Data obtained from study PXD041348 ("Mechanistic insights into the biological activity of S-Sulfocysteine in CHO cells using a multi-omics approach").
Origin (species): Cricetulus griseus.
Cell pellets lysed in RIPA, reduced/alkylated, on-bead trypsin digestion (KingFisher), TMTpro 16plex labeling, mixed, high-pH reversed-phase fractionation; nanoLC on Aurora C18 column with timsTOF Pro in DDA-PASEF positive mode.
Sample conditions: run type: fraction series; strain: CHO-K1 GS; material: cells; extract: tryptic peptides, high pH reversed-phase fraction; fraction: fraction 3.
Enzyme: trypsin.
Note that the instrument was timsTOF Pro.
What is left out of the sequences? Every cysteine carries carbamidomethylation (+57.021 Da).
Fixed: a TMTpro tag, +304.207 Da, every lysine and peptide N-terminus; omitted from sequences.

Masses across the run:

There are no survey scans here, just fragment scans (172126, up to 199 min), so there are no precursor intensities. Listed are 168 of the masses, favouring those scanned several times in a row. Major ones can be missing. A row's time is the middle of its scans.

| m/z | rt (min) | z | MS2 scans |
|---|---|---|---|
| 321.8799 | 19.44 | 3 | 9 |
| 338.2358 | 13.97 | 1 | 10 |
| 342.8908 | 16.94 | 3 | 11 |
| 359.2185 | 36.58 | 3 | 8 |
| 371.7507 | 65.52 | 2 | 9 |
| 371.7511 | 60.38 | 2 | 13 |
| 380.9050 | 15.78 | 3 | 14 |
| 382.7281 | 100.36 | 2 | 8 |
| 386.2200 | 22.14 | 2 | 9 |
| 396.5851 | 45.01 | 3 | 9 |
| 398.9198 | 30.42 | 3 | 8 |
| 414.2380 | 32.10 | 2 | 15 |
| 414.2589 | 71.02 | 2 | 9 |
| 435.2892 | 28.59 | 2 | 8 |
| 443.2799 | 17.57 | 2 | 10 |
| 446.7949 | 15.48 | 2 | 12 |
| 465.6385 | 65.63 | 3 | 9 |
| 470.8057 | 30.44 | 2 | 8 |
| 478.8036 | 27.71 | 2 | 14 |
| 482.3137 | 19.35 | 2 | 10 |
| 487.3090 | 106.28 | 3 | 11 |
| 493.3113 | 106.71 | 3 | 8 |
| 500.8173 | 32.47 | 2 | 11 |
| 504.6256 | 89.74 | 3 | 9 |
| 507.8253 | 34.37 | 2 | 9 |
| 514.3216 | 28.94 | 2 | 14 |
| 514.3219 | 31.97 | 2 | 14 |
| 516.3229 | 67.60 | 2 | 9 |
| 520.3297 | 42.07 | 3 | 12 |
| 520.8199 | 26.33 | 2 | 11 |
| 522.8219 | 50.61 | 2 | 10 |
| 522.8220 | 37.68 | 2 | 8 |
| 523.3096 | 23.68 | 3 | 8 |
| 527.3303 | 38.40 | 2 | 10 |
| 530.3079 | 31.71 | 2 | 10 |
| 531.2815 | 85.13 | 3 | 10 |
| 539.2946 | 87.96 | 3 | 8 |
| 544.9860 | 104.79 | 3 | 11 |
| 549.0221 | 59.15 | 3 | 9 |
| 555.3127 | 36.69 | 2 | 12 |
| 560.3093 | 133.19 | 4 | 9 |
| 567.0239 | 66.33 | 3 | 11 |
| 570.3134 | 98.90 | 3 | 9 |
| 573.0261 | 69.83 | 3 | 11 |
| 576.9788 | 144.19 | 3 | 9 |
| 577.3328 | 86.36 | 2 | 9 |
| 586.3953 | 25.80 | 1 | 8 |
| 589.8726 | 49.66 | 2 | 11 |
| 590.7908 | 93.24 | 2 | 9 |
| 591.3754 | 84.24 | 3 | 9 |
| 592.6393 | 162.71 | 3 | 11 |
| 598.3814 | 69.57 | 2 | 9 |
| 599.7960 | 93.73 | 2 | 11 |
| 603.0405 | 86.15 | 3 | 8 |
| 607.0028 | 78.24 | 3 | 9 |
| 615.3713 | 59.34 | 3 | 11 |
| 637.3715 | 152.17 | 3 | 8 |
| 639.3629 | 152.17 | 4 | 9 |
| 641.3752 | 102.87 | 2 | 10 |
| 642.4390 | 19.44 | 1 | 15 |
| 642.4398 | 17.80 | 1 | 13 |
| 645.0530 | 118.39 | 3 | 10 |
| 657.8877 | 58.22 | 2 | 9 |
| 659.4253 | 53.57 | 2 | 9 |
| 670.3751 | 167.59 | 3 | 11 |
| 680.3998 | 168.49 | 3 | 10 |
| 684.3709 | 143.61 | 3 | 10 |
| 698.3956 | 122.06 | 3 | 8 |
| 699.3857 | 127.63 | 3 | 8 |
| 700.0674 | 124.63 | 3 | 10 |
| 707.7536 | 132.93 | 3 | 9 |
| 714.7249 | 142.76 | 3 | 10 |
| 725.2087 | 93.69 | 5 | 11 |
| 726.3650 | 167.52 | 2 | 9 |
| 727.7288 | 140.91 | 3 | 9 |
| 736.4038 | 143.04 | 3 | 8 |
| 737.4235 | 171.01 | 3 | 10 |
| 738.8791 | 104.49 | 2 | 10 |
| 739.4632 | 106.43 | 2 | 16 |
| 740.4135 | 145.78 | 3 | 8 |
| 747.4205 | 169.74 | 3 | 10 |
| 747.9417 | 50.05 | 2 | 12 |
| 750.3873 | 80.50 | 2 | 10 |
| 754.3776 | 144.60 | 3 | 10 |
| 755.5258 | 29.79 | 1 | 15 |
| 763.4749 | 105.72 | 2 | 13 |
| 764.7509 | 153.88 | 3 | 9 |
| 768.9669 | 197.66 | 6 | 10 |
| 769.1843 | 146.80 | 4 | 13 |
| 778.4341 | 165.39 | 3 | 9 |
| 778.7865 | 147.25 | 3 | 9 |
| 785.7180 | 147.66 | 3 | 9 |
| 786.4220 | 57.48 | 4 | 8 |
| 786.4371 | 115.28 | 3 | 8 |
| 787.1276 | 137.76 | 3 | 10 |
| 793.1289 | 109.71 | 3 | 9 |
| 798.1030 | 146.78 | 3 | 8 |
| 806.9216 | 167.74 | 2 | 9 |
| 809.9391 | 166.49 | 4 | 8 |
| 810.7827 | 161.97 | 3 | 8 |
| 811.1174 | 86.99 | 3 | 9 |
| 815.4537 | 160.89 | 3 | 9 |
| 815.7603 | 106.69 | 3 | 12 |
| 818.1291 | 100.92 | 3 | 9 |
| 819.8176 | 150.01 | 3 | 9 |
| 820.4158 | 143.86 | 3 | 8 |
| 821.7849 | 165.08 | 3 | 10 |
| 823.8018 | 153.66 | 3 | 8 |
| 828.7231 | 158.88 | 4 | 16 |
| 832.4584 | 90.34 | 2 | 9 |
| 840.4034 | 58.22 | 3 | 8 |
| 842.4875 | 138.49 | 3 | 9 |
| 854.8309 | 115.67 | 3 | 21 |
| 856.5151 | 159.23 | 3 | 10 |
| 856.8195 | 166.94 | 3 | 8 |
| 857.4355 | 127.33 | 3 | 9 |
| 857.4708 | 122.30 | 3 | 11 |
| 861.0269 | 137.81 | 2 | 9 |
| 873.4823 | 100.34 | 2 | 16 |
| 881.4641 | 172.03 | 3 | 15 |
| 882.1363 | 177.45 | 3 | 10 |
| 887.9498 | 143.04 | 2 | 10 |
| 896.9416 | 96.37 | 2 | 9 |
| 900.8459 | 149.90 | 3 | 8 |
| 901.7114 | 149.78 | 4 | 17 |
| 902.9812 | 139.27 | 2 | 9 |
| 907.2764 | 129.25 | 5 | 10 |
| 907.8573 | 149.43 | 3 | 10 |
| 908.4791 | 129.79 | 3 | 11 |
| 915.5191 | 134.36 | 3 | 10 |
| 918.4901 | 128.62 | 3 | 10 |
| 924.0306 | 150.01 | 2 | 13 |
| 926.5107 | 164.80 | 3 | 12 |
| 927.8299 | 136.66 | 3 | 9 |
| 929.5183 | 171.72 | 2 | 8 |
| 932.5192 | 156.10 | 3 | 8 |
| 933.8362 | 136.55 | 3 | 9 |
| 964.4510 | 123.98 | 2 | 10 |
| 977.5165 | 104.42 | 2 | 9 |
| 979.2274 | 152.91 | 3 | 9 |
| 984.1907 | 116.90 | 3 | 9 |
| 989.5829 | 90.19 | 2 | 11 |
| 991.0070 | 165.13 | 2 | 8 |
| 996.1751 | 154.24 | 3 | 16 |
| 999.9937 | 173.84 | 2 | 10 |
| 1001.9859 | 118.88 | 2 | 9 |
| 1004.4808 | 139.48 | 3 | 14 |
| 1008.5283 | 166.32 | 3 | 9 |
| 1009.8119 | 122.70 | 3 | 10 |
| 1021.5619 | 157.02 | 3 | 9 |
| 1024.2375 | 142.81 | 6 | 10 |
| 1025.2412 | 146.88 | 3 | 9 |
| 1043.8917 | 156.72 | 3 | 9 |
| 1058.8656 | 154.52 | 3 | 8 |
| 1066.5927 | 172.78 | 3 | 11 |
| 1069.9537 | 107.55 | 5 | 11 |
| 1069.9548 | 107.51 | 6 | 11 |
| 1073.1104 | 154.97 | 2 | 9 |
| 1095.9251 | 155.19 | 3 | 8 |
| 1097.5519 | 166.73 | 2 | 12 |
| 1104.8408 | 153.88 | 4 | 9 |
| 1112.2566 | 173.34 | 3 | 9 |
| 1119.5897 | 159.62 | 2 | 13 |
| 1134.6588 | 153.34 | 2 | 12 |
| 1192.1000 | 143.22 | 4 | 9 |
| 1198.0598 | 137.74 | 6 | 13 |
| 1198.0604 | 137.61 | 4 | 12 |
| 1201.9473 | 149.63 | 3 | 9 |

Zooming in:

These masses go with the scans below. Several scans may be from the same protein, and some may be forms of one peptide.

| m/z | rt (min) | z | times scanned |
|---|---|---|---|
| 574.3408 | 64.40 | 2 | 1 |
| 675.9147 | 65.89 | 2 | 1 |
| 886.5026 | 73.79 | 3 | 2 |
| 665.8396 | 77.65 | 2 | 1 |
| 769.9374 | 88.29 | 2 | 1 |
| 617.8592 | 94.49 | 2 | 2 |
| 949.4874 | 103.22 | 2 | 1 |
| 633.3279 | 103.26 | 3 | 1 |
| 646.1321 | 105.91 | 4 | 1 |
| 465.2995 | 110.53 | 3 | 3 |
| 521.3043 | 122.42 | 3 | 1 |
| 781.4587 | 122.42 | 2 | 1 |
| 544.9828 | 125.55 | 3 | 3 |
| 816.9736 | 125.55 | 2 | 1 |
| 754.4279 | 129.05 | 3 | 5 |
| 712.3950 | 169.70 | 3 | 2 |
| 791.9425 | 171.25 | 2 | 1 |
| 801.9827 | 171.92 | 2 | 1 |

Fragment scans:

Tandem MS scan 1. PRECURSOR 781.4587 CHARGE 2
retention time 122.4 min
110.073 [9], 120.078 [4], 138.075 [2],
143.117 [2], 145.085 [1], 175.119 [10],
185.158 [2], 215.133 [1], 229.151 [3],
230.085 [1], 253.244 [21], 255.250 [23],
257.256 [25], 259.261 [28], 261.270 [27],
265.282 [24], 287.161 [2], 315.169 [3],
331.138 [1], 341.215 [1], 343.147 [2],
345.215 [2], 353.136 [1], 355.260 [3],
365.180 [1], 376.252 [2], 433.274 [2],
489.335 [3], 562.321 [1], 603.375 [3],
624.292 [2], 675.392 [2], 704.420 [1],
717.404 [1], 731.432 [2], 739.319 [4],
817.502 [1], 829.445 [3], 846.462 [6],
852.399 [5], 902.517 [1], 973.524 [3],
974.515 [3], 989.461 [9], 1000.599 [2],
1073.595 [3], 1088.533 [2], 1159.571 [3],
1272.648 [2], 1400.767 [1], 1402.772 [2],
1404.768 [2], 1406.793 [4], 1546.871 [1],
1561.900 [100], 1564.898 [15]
Peptide: QELGLGCVLIR
Est. probability: 0.70
Assignments:
175.12,y1
433.27,b1
562.32,b2
675.39,b3
717.40,y6
902.52,b6
1000.60,y9
1561.90,prec

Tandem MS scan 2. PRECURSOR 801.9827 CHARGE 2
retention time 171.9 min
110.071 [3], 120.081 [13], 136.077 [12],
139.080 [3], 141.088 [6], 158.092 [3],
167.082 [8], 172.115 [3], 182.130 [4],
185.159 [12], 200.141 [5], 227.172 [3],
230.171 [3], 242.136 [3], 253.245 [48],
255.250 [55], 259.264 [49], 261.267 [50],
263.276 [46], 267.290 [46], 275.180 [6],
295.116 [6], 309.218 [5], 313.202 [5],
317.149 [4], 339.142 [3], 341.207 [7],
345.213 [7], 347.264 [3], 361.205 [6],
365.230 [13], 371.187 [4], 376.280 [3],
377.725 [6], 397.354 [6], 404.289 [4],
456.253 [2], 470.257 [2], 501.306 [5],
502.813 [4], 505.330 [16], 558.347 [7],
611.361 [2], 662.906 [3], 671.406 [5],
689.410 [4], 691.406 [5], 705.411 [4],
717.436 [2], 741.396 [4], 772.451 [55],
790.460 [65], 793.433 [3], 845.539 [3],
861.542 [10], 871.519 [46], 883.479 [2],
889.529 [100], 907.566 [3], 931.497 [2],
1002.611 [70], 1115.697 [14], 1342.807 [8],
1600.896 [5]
Peptide: VTPSTVLLQVLE
Est. probability: 0.99
Assignments:
470.26,y4-H2O
505.33,b2
671.41,b4-H2O
689.41,b4
772.45,b5-H2O
790.46,b5
871.52,b6-H2O
889.53,b6
1002.61,b7
1115.70,b8

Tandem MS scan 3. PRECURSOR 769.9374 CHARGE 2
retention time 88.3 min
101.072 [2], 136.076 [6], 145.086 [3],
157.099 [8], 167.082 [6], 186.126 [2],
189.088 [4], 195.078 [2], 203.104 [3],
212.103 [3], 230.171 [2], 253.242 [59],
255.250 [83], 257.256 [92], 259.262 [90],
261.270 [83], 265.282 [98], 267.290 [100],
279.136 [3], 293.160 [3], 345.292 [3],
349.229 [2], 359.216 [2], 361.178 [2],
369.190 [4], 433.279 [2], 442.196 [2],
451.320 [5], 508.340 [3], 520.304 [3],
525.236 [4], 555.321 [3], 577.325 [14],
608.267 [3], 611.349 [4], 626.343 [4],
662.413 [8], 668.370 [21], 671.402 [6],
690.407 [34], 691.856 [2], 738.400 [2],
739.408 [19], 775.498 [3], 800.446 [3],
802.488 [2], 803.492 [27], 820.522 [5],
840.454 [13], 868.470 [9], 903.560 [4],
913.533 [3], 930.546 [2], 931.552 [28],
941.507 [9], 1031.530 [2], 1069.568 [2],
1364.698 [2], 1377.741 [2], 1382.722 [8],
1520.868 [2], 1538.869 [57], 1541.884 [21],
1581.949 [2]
Peptide: SYALEYGK
Est. probability: 0.65
Assignments:
136.08,imm. Y
451.32,y1
508.34,y2
626.34,b3
671.40,y3
800.45,y4
868.47,b5
913.53,y5
1031.53,b6
1538.87,prec

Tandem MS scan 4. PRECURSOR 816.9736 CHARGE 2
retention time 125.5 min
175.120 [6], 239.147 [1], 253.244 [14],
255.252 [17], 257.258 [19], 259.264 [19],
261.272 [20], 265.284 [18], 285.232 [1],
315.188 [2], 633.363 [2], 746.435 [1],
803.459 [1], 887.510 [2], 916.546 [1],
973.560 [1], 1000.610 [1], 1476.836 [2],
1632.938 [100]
Peptide: AQELGLGCVLIR
Est. probability: 0.90
Assignments:
175.12,y1
633.36,b3
746.44,b4
803.46,b5
887.51,y8
916.55,b6
973.56,b7
1000.61,y9
1632.94,prec

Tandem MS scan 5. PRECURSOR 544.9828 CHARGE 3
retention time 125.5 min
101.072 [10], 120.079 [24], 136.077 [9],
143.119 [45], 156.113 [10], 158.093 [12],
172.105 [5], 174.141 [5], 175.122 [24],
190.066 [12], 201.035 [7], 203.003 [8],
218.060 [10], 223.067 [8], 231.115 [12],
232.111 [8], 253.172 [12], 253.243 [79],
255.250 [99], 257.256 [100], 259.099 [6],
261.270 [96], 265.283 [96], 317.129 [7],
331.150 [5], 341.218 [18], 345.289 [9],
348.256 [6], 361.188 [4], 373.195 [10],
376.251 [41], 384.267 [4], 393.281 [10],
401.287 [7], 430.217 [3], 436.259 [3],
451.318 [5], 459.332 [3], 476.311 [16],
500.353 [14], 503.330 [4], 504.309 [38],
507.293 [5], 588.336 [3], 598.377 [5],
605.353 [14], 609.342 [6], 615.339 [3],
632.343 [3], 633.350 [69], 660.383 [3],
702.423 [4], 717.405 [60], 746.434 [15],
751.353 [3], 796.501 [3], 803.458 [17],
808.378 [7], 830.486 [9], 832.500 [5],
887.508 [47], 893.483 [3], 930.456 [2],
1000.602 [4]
The same neutral mass as scan 4, in a different charge state and at about the same time. Recurring here: that scan's b3, b4, b5, y1, y8 and y9.
Peptide: AQELGLGCVLIR
Est. probability: 0.99
Assignments:
101.07,imm. Q
158.09,y1-NH3
175.12,y1
317.13,int. GCV
341.22,int. LGLG
348.26,a1
376.25,b1
401.29,y3
476.31,a2
500.35,y4
504.31,b2
605.35,a3
615.34,b3-H2O
633.35,b3
660.38,y5
717.41,y6
746.43,b4
803.46,b5
830.49,y7
887.51,y8
1000.60,y9

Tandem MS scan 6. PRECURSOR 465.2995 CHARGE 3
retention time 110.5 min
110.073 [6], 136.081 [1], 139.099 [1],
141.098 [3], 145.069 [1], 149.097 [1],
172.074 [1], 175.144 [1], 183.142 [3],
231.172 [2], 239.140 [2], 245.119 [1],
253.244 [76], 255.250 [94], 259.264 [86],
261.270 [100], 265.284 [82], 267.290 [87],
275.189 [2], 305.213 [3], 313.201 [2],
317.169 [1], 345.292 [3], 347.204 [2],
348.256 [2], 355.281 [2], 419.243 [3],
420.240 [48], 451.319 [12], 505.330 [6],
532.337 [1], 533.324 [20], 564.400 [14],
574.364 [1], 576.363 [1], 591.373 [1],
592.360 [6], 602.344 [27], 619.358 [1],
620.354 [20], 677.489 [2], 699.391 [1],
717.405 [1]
Peptide: DISPLLK
Est. probability: 0.85
Assignments:
305.21,cleaved tag
420.24,b1
451.32,y1
505.33,a2
533.32,b2
564.40,y2
592.36,a3
602.34,b3-H2O
620.35,b3
677.49,y3
699.39,b4-H2O
717.41,b4

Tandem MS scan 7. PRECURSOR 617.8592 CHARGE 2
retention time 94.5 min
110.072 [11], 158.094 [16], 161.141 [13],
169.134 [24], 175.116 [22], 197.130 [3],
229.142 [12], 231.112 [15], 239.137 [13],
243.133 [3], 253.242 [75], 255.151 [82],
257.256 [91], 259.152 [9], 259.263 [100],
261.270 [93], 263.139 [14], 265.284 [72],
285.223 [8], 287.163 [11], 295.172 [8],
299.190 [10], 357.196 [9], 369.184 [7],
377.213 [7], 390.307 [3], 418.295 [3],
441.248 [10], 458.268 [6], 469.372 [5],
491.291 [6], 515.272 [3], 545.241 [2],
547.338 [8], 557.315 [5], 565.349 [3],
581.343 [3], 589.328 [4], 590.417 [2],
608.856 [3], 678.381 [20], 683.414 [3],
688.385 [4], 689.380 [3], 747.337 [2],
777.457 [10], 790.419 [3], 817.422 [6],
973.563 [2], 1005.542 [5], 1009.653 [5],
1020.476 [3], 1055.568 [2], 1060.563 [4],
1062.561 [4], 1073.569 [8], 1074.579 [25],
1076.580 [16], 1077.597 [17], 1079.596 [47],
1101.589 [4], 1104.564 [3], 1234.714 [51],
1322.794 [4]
Peptide: LEMVPVSR
Est. probability: 0.90
Assignments:
158.09,y1-NH3
175.12,y1
390.31,a1
418.30,b1
441.25,y4-NH3
458.27,y4
547.34,b2
608.86,prec-H2O 2+
678.38,b3
688.39,y6
777.46,b4
817.42,y7
973.56,b6
1234.71,prec

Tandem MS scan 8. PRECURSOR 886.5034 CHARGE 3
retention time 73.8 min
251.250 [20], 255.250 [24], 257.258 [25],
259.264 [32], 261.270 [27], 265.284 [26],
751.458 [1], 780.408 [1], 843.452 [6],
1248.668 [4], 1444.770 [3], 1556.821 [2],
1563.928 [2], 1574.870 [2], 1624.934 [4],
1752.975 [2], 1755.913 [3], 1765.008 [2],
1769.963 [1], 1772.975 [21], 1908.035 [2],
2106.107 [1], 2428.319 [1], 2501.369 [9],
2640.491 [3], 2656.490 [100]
Peptide: TSEASLGSGPKPADAQTK
Est. probability: 0.90
Assignments:
751.46,y4
780.41,b5
1563.93,y9
1765.01,y12
2106.11,b16

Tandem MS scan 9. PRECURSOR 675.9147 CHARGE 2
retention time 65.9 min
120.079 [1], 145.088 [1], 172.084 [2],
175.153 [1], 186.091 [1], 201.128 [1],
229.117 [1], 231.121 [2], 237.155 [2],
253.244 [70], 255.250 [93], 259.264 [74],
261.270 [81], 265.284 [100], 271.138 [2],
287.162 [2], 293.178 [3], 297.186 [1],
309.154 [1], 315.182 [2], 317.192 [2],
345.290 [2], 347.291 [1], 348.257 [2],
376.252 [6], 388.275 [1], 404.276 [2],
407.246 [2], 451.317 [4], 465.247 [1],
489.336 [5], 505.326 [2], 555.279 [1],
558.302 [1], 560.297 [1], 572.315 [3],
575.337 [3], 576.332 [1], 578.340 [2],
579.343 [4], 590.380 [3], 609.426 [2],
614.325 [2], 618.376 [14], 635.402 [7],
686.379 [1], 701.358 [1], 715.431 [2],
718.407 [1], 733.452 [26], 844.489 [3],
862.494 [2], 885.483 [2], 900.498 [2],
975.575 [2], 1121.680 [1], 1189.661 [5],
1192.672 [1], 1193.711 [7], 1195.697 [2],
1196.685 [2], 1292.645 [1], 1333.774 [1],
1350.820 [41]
Peptide: ALEPGQK
Est. probability: 0.45
Assignments:
348.26,a1
376.25,b1
451.32,y1
489.34,b2
590.38,a3
618.38,b3
715.43,b4
733.45,y4
844.49,y5-H2O
862.49,y5
900.50,b6
975.58,y6
1350.82,prec

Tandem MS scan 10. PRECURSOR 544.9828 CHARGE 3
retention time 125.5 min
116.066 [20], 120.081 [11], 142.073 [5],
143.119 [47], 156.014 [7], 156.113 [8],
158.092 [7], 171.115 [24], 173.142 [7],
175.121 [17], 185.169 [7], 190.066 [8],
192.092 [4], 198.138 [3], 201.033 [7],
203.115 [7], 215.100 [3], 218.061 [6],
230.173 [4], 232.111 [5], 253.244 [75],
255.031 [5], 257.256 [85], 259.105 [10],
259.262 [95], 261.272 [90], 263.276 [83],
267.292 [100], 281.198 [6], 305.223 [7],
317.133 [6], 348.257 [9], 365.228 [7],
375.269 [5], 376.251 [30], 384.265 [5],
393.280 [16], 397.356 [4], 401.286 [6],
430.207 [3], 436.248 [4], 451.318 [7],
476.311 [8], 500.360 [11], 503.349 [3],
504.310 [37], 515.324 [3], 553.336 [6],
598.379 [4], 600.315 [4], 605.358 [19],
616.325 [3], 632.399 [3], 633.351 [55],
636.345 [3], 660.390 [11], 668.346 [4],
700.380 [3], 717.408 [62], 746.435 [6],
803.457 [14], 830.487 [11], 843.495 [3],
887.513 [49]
Same precursor as scan 5 and at about the same time. The peaks in common include scan 5's b5, y1, y3, y4, y5, y6, y7 and y8.
Peptide: AQELGLGCVLIR
Est. probability: 0.99
Assignments:
158.09,y1-NH3
175.12,y1
348.26,a1
376.25,b1
384.27,y3-NH3
401.29,y3
476.31,a2
500.36,y4
504.31,b2
605.36,a3
616.33,b3-NH3
633.35,b3
660.39,y5
700.38,y6-NH3
717.41,y6
746.44,b4
803.46,b5
830.49,y7
887.51,y8

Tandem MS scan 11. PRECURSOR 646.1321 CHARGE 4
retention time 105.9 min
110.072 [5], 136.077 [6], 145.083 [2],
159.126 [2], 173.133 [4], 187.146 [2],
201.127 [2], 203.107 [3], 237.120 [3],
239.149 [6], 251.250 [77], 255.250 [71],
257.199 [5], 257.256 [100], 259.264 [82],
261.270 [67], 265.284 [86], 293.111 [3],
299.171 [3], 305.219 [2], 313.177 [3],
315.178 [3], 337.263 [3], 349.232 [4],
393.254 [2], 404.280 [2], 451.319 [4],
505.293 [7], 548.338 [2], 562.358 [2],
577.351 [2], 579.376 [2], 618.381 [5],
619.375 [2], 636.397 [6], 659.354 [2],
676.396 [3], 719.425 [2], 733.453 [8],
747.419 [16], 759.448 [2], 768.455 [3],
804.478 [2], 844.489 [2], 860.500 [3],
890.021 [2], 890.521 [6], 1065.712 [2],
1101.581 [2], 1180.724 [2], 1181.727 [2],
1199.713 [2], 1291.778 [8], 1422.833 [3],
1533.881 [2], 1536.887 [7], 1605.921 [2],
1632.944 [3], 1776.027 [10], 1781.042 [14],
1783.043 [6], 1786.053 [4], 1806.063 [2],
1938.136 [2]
Peptide: AELEIQKDALEPGQK
Est. probability: 0.90
Assignments:
451.32,y1
505.29,b2
562.36,y2-NH3
579.38,y2
618.38,b3
619.38,y3-NH3
636.40,y3
719.43,a4
733.45,y4
747.42,b4
759.45,b8-H2O 2+
768.46,b8 2+
844.49,y5-H2O
860.50,b5

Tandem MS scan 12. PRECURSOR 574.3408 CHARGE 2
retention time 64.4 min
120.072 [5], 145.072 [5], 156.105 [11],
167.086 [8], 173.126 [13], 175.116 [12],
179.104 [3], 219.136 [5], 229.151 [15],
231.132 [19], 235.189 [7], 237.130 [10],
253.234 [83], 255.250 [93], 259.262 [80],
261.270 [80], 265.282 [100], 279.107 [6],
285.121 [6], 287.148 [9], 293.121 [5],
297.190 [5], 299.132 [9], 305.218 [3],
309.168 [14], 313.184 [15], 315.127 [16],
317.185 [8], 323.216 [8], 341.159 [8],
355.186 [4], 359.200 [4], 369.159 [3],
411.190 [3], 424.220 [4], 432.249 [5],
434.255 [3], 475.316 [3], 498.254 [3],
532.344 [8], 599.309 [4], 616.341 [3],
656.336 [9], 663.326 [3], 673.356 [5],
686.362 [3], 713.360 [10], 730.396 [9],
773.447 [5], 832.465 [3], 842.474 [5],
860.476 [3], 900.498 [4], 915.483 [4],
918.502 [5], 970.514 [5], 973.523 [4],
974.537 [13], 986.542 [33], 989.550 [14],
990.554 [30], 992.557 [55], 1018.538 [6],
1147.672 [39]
Peptide: LGGPSGSLR
Est. probability: 0.90
Assignments:
175.12,y1
432.25,y4
475.32,b2
532.34,b3
599.31,y6-NH3
616.34,y6
656.34,y7-NH3
673.36,y7
713.36,y8-NH3
730.40,y8
773.45,b6
842.47,b7-H2O
860.48,b7
1147.67,prec

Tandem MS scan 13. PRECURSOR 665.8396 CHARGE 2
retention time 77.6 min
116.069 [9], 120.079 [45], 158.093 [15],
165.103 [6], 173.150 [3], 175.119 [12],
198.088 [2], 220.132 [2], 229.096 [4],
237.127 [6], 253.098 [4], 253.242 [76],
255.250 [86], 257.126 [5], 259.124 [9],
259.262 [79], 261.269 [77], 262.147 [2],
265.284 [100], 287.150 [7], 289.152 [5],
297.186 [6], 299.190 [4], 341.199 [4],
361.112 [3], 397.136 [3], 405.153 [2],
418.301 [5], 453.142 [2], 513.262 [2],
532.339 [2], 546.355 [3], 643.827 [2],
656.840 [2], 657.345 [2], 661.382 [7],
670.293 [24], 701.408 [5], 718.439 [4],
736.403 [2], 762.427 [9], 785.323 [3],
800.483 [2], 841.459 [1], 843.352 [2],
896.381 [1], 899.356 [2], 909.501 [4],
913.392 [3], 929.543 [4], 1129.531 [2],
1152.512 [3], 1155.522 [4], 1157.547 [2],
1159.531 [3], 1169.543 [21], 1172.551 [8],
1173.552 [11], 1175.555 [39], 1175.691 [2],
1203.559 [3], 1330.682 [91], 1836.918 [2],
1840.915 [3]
Peptide: LQDTFCSR
Est. probability: 0.99
Assignments:
120.08,imm. F
158.09,y1-NH3
175.12,y1
262.15,y2
405.15,y3-NH3
418.30,b1
546.36,b2
656.84,prec-H2O 2+
657.35,prec-H2O 2+ isotope
661.38,b3
670.29,y5
762.43,b4
785.32,y6
909.50,b5
913.39,y7

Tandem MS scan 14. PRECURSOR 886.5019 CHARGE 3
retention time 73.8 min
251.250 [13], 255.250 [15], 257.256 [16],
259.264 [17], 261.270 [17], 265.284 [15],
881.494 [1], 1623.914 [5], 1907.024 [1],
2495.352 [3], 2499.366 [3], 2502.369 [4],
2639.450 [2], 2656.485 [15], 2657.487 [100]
Peptide: TSEASLGSGPKPADAQTK
Est. probability: 0.60
Assignments:
1623.91,b11
1907.02,b14
2657.49,prec

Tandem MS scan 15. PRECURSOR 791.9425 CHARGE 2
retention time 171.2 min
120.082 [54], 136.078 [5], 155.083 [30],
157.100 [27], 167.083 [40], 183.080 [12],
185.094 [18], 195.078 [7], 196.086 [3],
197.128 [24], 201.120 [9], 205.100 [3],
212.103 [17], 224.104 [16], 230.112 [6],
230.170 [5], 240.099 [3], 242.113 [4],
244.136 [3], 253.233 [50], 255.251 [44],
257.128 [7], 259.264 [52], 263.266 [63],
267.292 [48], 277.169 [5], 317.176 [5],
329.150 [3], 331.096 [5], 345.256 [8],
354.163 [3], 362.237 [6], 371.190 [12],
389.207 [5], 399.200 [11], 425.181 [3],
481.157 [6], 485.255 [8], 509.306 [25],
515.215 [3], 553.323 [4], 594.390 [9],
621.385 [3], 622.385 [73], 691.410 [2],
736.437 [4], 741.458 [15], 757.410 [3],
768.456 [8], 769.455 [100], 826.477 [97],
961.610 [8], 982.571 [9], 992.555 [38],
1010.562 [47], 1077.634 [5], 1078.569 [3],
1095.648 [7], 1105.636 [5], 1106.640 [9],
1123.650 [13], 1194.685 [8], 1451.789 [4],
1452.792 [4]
Peptide: GFLFGPSLAQEL
Est. probability: 0.99
Assignments:
120.08,imm. F
155.08,int. GP
167.08,int. PS-H2O
185.09,int. PS
224.10,int. GPS-H2O
242.11,int. GPS
362.24,b1
371.19,y3-H2O
389.21,y3
509.31,b2
594.39,a3
622.39,b3
741.46,a4
757.41,y7
769.46,b4
826.48,b5
982.57,a7
992.56,b7-H2O
1010.56,b7
1095.65,a8
1105.64,b8-H2O
1123.65,b8
1194.69,b9
1451.79,b11
1452.79,b11 isotope

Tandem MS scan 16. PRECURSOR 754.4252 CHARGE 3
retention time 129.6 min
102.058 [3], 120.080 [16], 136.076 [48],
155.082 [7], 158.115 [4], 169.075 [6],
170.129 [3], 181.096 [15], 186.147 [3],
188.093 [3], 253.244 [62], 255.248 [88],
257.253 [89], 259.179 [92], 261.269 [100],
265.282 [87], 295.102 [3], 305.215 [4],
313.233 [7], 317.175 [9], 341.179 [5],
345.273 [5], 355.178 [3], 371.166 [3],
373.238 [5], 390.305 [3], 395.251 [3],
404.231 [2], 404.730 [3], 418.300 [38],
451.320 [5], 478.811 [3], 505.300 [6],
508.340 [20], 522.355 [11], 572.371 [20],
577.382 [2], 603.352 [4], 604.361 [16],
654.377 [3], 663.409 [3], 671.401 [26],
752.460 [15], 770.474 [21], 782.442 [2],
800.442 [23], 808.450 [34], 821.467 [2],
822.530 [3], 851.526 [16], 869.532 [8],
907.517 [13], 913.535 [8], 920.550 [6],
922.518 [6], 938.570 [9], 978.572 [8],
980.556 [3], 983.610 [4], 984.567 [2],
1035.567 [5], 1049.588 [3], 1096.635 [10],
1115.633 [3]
Peptide: LPGPTVSASYALEYGK
Est. probability: 0.99
Assignments:
136.08,imm. Y
305.22,cleaved tag
390.31,a1
418.30,b1
451.32,y1
508.34,y2
572.37,b3
654.38,y3-NH3
671.40,y3
752.46,b5-H2O
770.47,b5
782.44,y4-H2O
800.44,y4
851.53,b6-H2O
869.53,b6
913.54,y5
938.57,b7-H2O
984.57,y6
1096.64,b9-H2O

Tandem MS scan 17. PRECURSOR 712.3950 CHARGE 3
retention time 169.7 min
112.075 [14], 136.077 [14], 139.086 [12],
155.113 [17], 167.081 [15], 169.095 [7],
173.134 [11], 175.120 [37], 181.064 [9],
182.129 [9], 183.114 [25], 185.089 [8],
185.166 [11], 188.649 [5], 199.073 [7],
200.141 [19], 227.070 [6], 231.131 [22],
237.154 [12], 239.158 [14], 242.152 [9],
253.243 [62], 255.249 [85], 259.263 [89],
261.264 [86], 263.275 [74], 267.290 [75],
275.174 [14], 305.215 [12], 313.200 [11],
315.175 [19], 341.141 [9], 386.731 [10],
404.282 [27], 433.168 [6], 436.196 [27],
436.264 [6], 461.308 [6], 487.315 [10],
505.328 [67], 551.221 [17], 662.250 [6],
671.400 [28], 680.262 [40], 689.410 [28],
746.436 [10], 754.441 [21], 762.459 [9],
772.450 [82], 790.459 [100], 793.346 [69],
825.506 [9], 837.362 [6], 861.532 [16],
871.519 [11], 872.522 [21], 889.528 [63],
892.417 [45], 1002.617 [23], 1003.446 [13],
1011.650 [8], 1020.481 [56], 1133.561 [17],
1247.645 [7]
Compared with scan 2, the neutral mass is about 532.21 Da heavier. Shared peaks include that scan's b2, b4, b5, b6 and b7.
Peptide: VTPSTVLLQVLEDTCR
Est. probability: 0.99
Assignments:
175.12,y1
305.22,cleaved tag
404.28,b1
436.20,y3
487.32,b2-H2O
505.33,b2
551.22,y4
662.25,y5-H2O
671.40,b4-H2O
680.26,y5
689.41,b4
772.45,b5-H2O
790.46,b5
793.35,y6
861.53,a6
871.52,b6-H2O
889.53,b6
892.42,y7
1002.62,b7
1003.45,y8-NH3
1020.48,y8
1133.56,y9

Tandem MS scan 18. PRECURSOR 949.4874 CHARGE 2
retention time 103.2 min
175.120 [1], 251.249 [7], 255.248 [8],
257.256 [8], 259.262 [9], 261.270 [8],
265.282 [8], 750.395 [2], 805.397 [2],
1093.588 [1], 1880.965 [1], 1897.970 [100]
Peptide: ESASAPFVPFSGGGQR
Est. probability: 0.60
Assignments:
175.12,y1
750.40,b5
805.40,y8
1093.59,b8
1897.97,prec

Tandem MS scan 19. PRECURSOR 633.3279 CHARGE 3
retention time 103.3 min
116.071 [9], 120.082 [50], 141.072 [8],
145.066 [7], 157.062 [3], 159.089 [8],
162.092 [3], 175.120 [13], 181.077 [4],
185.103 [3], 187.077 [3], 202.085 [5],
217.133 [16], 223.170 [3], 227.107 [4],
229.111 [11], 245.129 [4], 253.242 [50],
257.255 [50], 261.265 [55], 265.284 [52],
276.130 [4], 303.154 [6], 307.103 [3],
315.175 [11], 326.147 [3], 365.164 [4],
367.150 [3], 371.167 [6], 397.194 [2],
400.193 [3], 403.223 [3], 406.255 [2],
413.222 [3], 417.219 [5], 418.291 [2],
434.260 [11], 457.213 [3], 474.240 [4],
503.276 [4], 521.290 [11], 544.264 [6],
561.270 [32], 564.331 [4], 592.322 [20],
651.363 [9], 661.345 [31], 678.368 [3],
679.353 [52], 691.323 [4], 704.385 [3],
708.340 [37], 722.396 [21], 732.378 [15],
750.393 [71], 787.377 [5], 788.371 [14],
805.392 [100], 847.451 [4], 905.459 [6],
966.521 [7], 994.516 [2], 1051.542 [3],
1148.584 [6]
Peptide: ESASAPFVPFSGGGQR
Est. probability: 0.99
Assignments:
120.08,imm. F
175.12,y1
217.13,int. PF-CO
229.11,y5-NH3 2+
245.13,int. PF
400.19,y4-NH3
406.26,a1
417.22,y4
434.26,b1
457.21,y5-NH3
474.24,y5
503.28,b2-H2O
521.29,b2
561.27,y6
564.33,a3
592.32,b3
651.36,a4
661.35,b4-H2O
679.35,b4
691.32,y7-NH3
708.34,y7
722.40,a5
732.38,b5-H2O
750.39,b5
787.38,y8-H2O
788.37,y8-NH3
805.39,y8
847.45,b6
966.52,a7
994.52,b7
1051.54,y10
1148.58,y11

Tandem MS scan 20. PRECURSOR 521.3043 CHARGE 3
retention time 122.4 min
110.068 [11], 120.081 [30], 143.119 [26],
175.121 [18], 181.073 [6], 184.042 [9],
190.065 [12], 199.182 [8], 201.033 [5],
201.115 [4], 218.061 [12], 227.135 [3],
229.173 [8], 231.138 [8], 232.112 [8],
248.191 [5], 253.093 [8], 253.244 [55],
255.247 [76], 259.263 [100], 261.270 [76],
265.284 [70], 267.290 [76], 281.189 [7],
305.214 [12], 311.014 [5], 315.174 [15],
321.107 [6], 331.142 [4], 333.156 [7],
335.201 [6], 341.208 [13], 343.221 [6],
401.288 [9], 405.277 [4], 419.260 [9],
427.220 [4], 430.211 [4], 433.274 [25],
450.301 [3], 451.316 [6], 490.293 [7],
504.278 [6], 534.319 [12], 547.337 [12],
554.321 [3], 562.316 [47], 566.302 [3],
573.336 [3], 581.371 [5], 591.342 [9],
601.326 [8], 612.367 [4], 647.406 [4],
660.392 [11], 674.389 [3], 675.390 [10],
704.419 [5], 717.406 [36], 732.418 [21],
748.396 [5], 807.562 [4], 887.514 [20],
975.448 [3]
Against scan 5, the neutral mass is about 71.04 Da lighter. The peaks in common include scan 5's y1, y3, y5, y6 and y8. Shifted by that mass: that scan's b2 to 433.27 (b1 here), b3 to 562.32 (b2 here), b4 to 675.39 (b3 here), b5 to 732.42 (b4 here).
Peptide: QELGLGCVLIR
Est. probability: 0.99
Assignments:
175.12,y1
305.21,cleaved tag
331.14,int. LGC
401.29,y3
405.28,a1
430.21,int. LGCV
433.27,b1
534.32,a2
562.32,b2
647.41,a3
660.39,y5
675.39,b3
717.41,y6
732.42,b4
887.51,y8

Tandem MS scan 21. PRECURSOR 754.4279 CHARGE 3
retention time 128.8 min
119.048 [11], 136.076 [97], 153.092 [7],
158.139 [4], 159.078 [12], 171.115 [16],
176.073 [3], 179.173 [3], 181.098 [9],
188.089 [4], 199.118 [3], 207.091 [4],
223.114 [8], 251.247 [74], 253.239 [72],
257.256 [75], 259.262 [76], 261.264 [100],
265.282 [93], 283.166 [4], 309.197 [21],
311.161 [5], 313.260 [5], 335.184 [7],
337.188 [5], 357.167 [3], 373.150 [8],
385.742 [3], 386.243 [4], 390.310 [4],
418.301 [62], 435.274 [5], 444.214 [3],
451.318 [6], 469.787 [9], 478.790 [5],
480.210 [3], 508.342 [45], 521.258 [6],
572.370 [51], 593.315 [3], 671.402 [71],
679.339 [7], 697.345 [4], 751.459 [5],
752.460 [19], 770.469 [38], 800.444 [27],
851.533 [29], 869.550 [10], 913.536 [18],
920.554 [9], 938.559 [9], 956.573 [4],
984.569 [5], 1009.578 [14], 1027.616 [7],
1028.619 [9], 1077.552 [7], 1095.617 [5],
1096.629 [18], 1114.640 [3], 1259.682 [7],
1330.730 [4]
Same precursor as scan 16. The peaks in common include that scan's b5, b6, y1, y2, y3, y4, y5 and y6.
Peptide: LPGPTVSASYALEYGK
Est. probability: 0.99
Assignments:
136.08,imm. Y
159.08,int. SA
390.31,a1
418.30,b1
451.32,y1
508.34,y2
572.37,b3
671.40,y3
752.46,b5-H2O
770.47,b5
800.44,y4
851.53,b6-H2O
869.55,b6
913.54,y5
938.56,b7-H2O
956.57,b7
984.57,y6
1027.62,b8
1096.63,b9-H2O
1114.64,b9
1259.68,b10-H2O
1330.73,b11-H2O

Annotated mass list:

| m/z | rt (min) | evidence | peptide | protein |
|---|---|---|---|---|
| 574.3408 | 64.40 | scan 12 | LGGPSGSLR | Aspscr1 |
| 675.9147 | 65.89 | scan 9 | ALEPGQK (only a guess) | APRT, if the peptide is right |
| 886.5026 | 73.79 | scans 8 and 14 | TSEASLGSGPKPADAQTK | Aspscr1 |
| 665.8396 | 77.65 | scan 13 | LQDTFCSR | Aspscr1 |
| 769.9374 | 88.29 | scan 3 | SYALEYGK (uncertain) | APRT, if the peptide is right |
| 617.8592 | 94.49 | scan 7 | LEMVPVSR | Aspscr1 |
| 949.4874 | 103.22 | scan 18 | ESASAPFVPFSGGGQR (uncertain) | Aspscr1, if the peptide is right |
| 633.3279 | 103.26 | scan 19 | ESASAPFVPFSGGGQR | Aspscr1 |
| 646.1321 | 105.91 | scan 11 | AELEIQKDALEPGQK | APRT |
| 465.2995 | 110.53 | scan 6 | DISPLLK | APRT |
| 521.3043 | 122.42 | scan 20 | QELGLGCVLIR | APRT |
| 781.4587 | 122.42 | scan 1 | QELGLGCVLIR (uncertain) | APRT, if the peptide is right |
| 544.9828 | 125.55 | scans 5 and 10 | AQELGLGCVLIR | APRT |
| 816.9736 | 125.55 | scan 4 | AQELGLGCVLIR | APRT |
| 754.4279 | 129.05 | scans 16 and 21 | LPGPTVSASYALEYGK | APRT |
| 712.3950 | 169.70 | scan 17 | VTPSTVLLQVLEDTCR | Aspscr1 |
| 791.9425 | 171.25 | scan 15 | GFLFGPSLAQEL | APRT |
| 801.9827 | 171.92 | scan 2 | VTPSTVLLQVLE | Aspscr1 |

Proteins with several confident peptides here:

- Scans 2, 7, 8, 12, 13, 17 and 19: 7 peptides of Tether containing UBX domain for GLUT4 (Aspscr1, A0A8C2MT82). These scans cover residues 26-41, 76-83, 104-111, 229-246 and 251-275 of its 550 residues. Scans 14 and 18 may belong here too.
- Scans 4, 5, 6, 10, 11, 15, 16, 20 and 21: 6 peptides of Adenine phosphoribosyltransferase (APRT, P47952). These scans cover residues 28-34, 68-87 and 92-122 of its 180 residues. Scans 1, 3 and 9 may belong here too.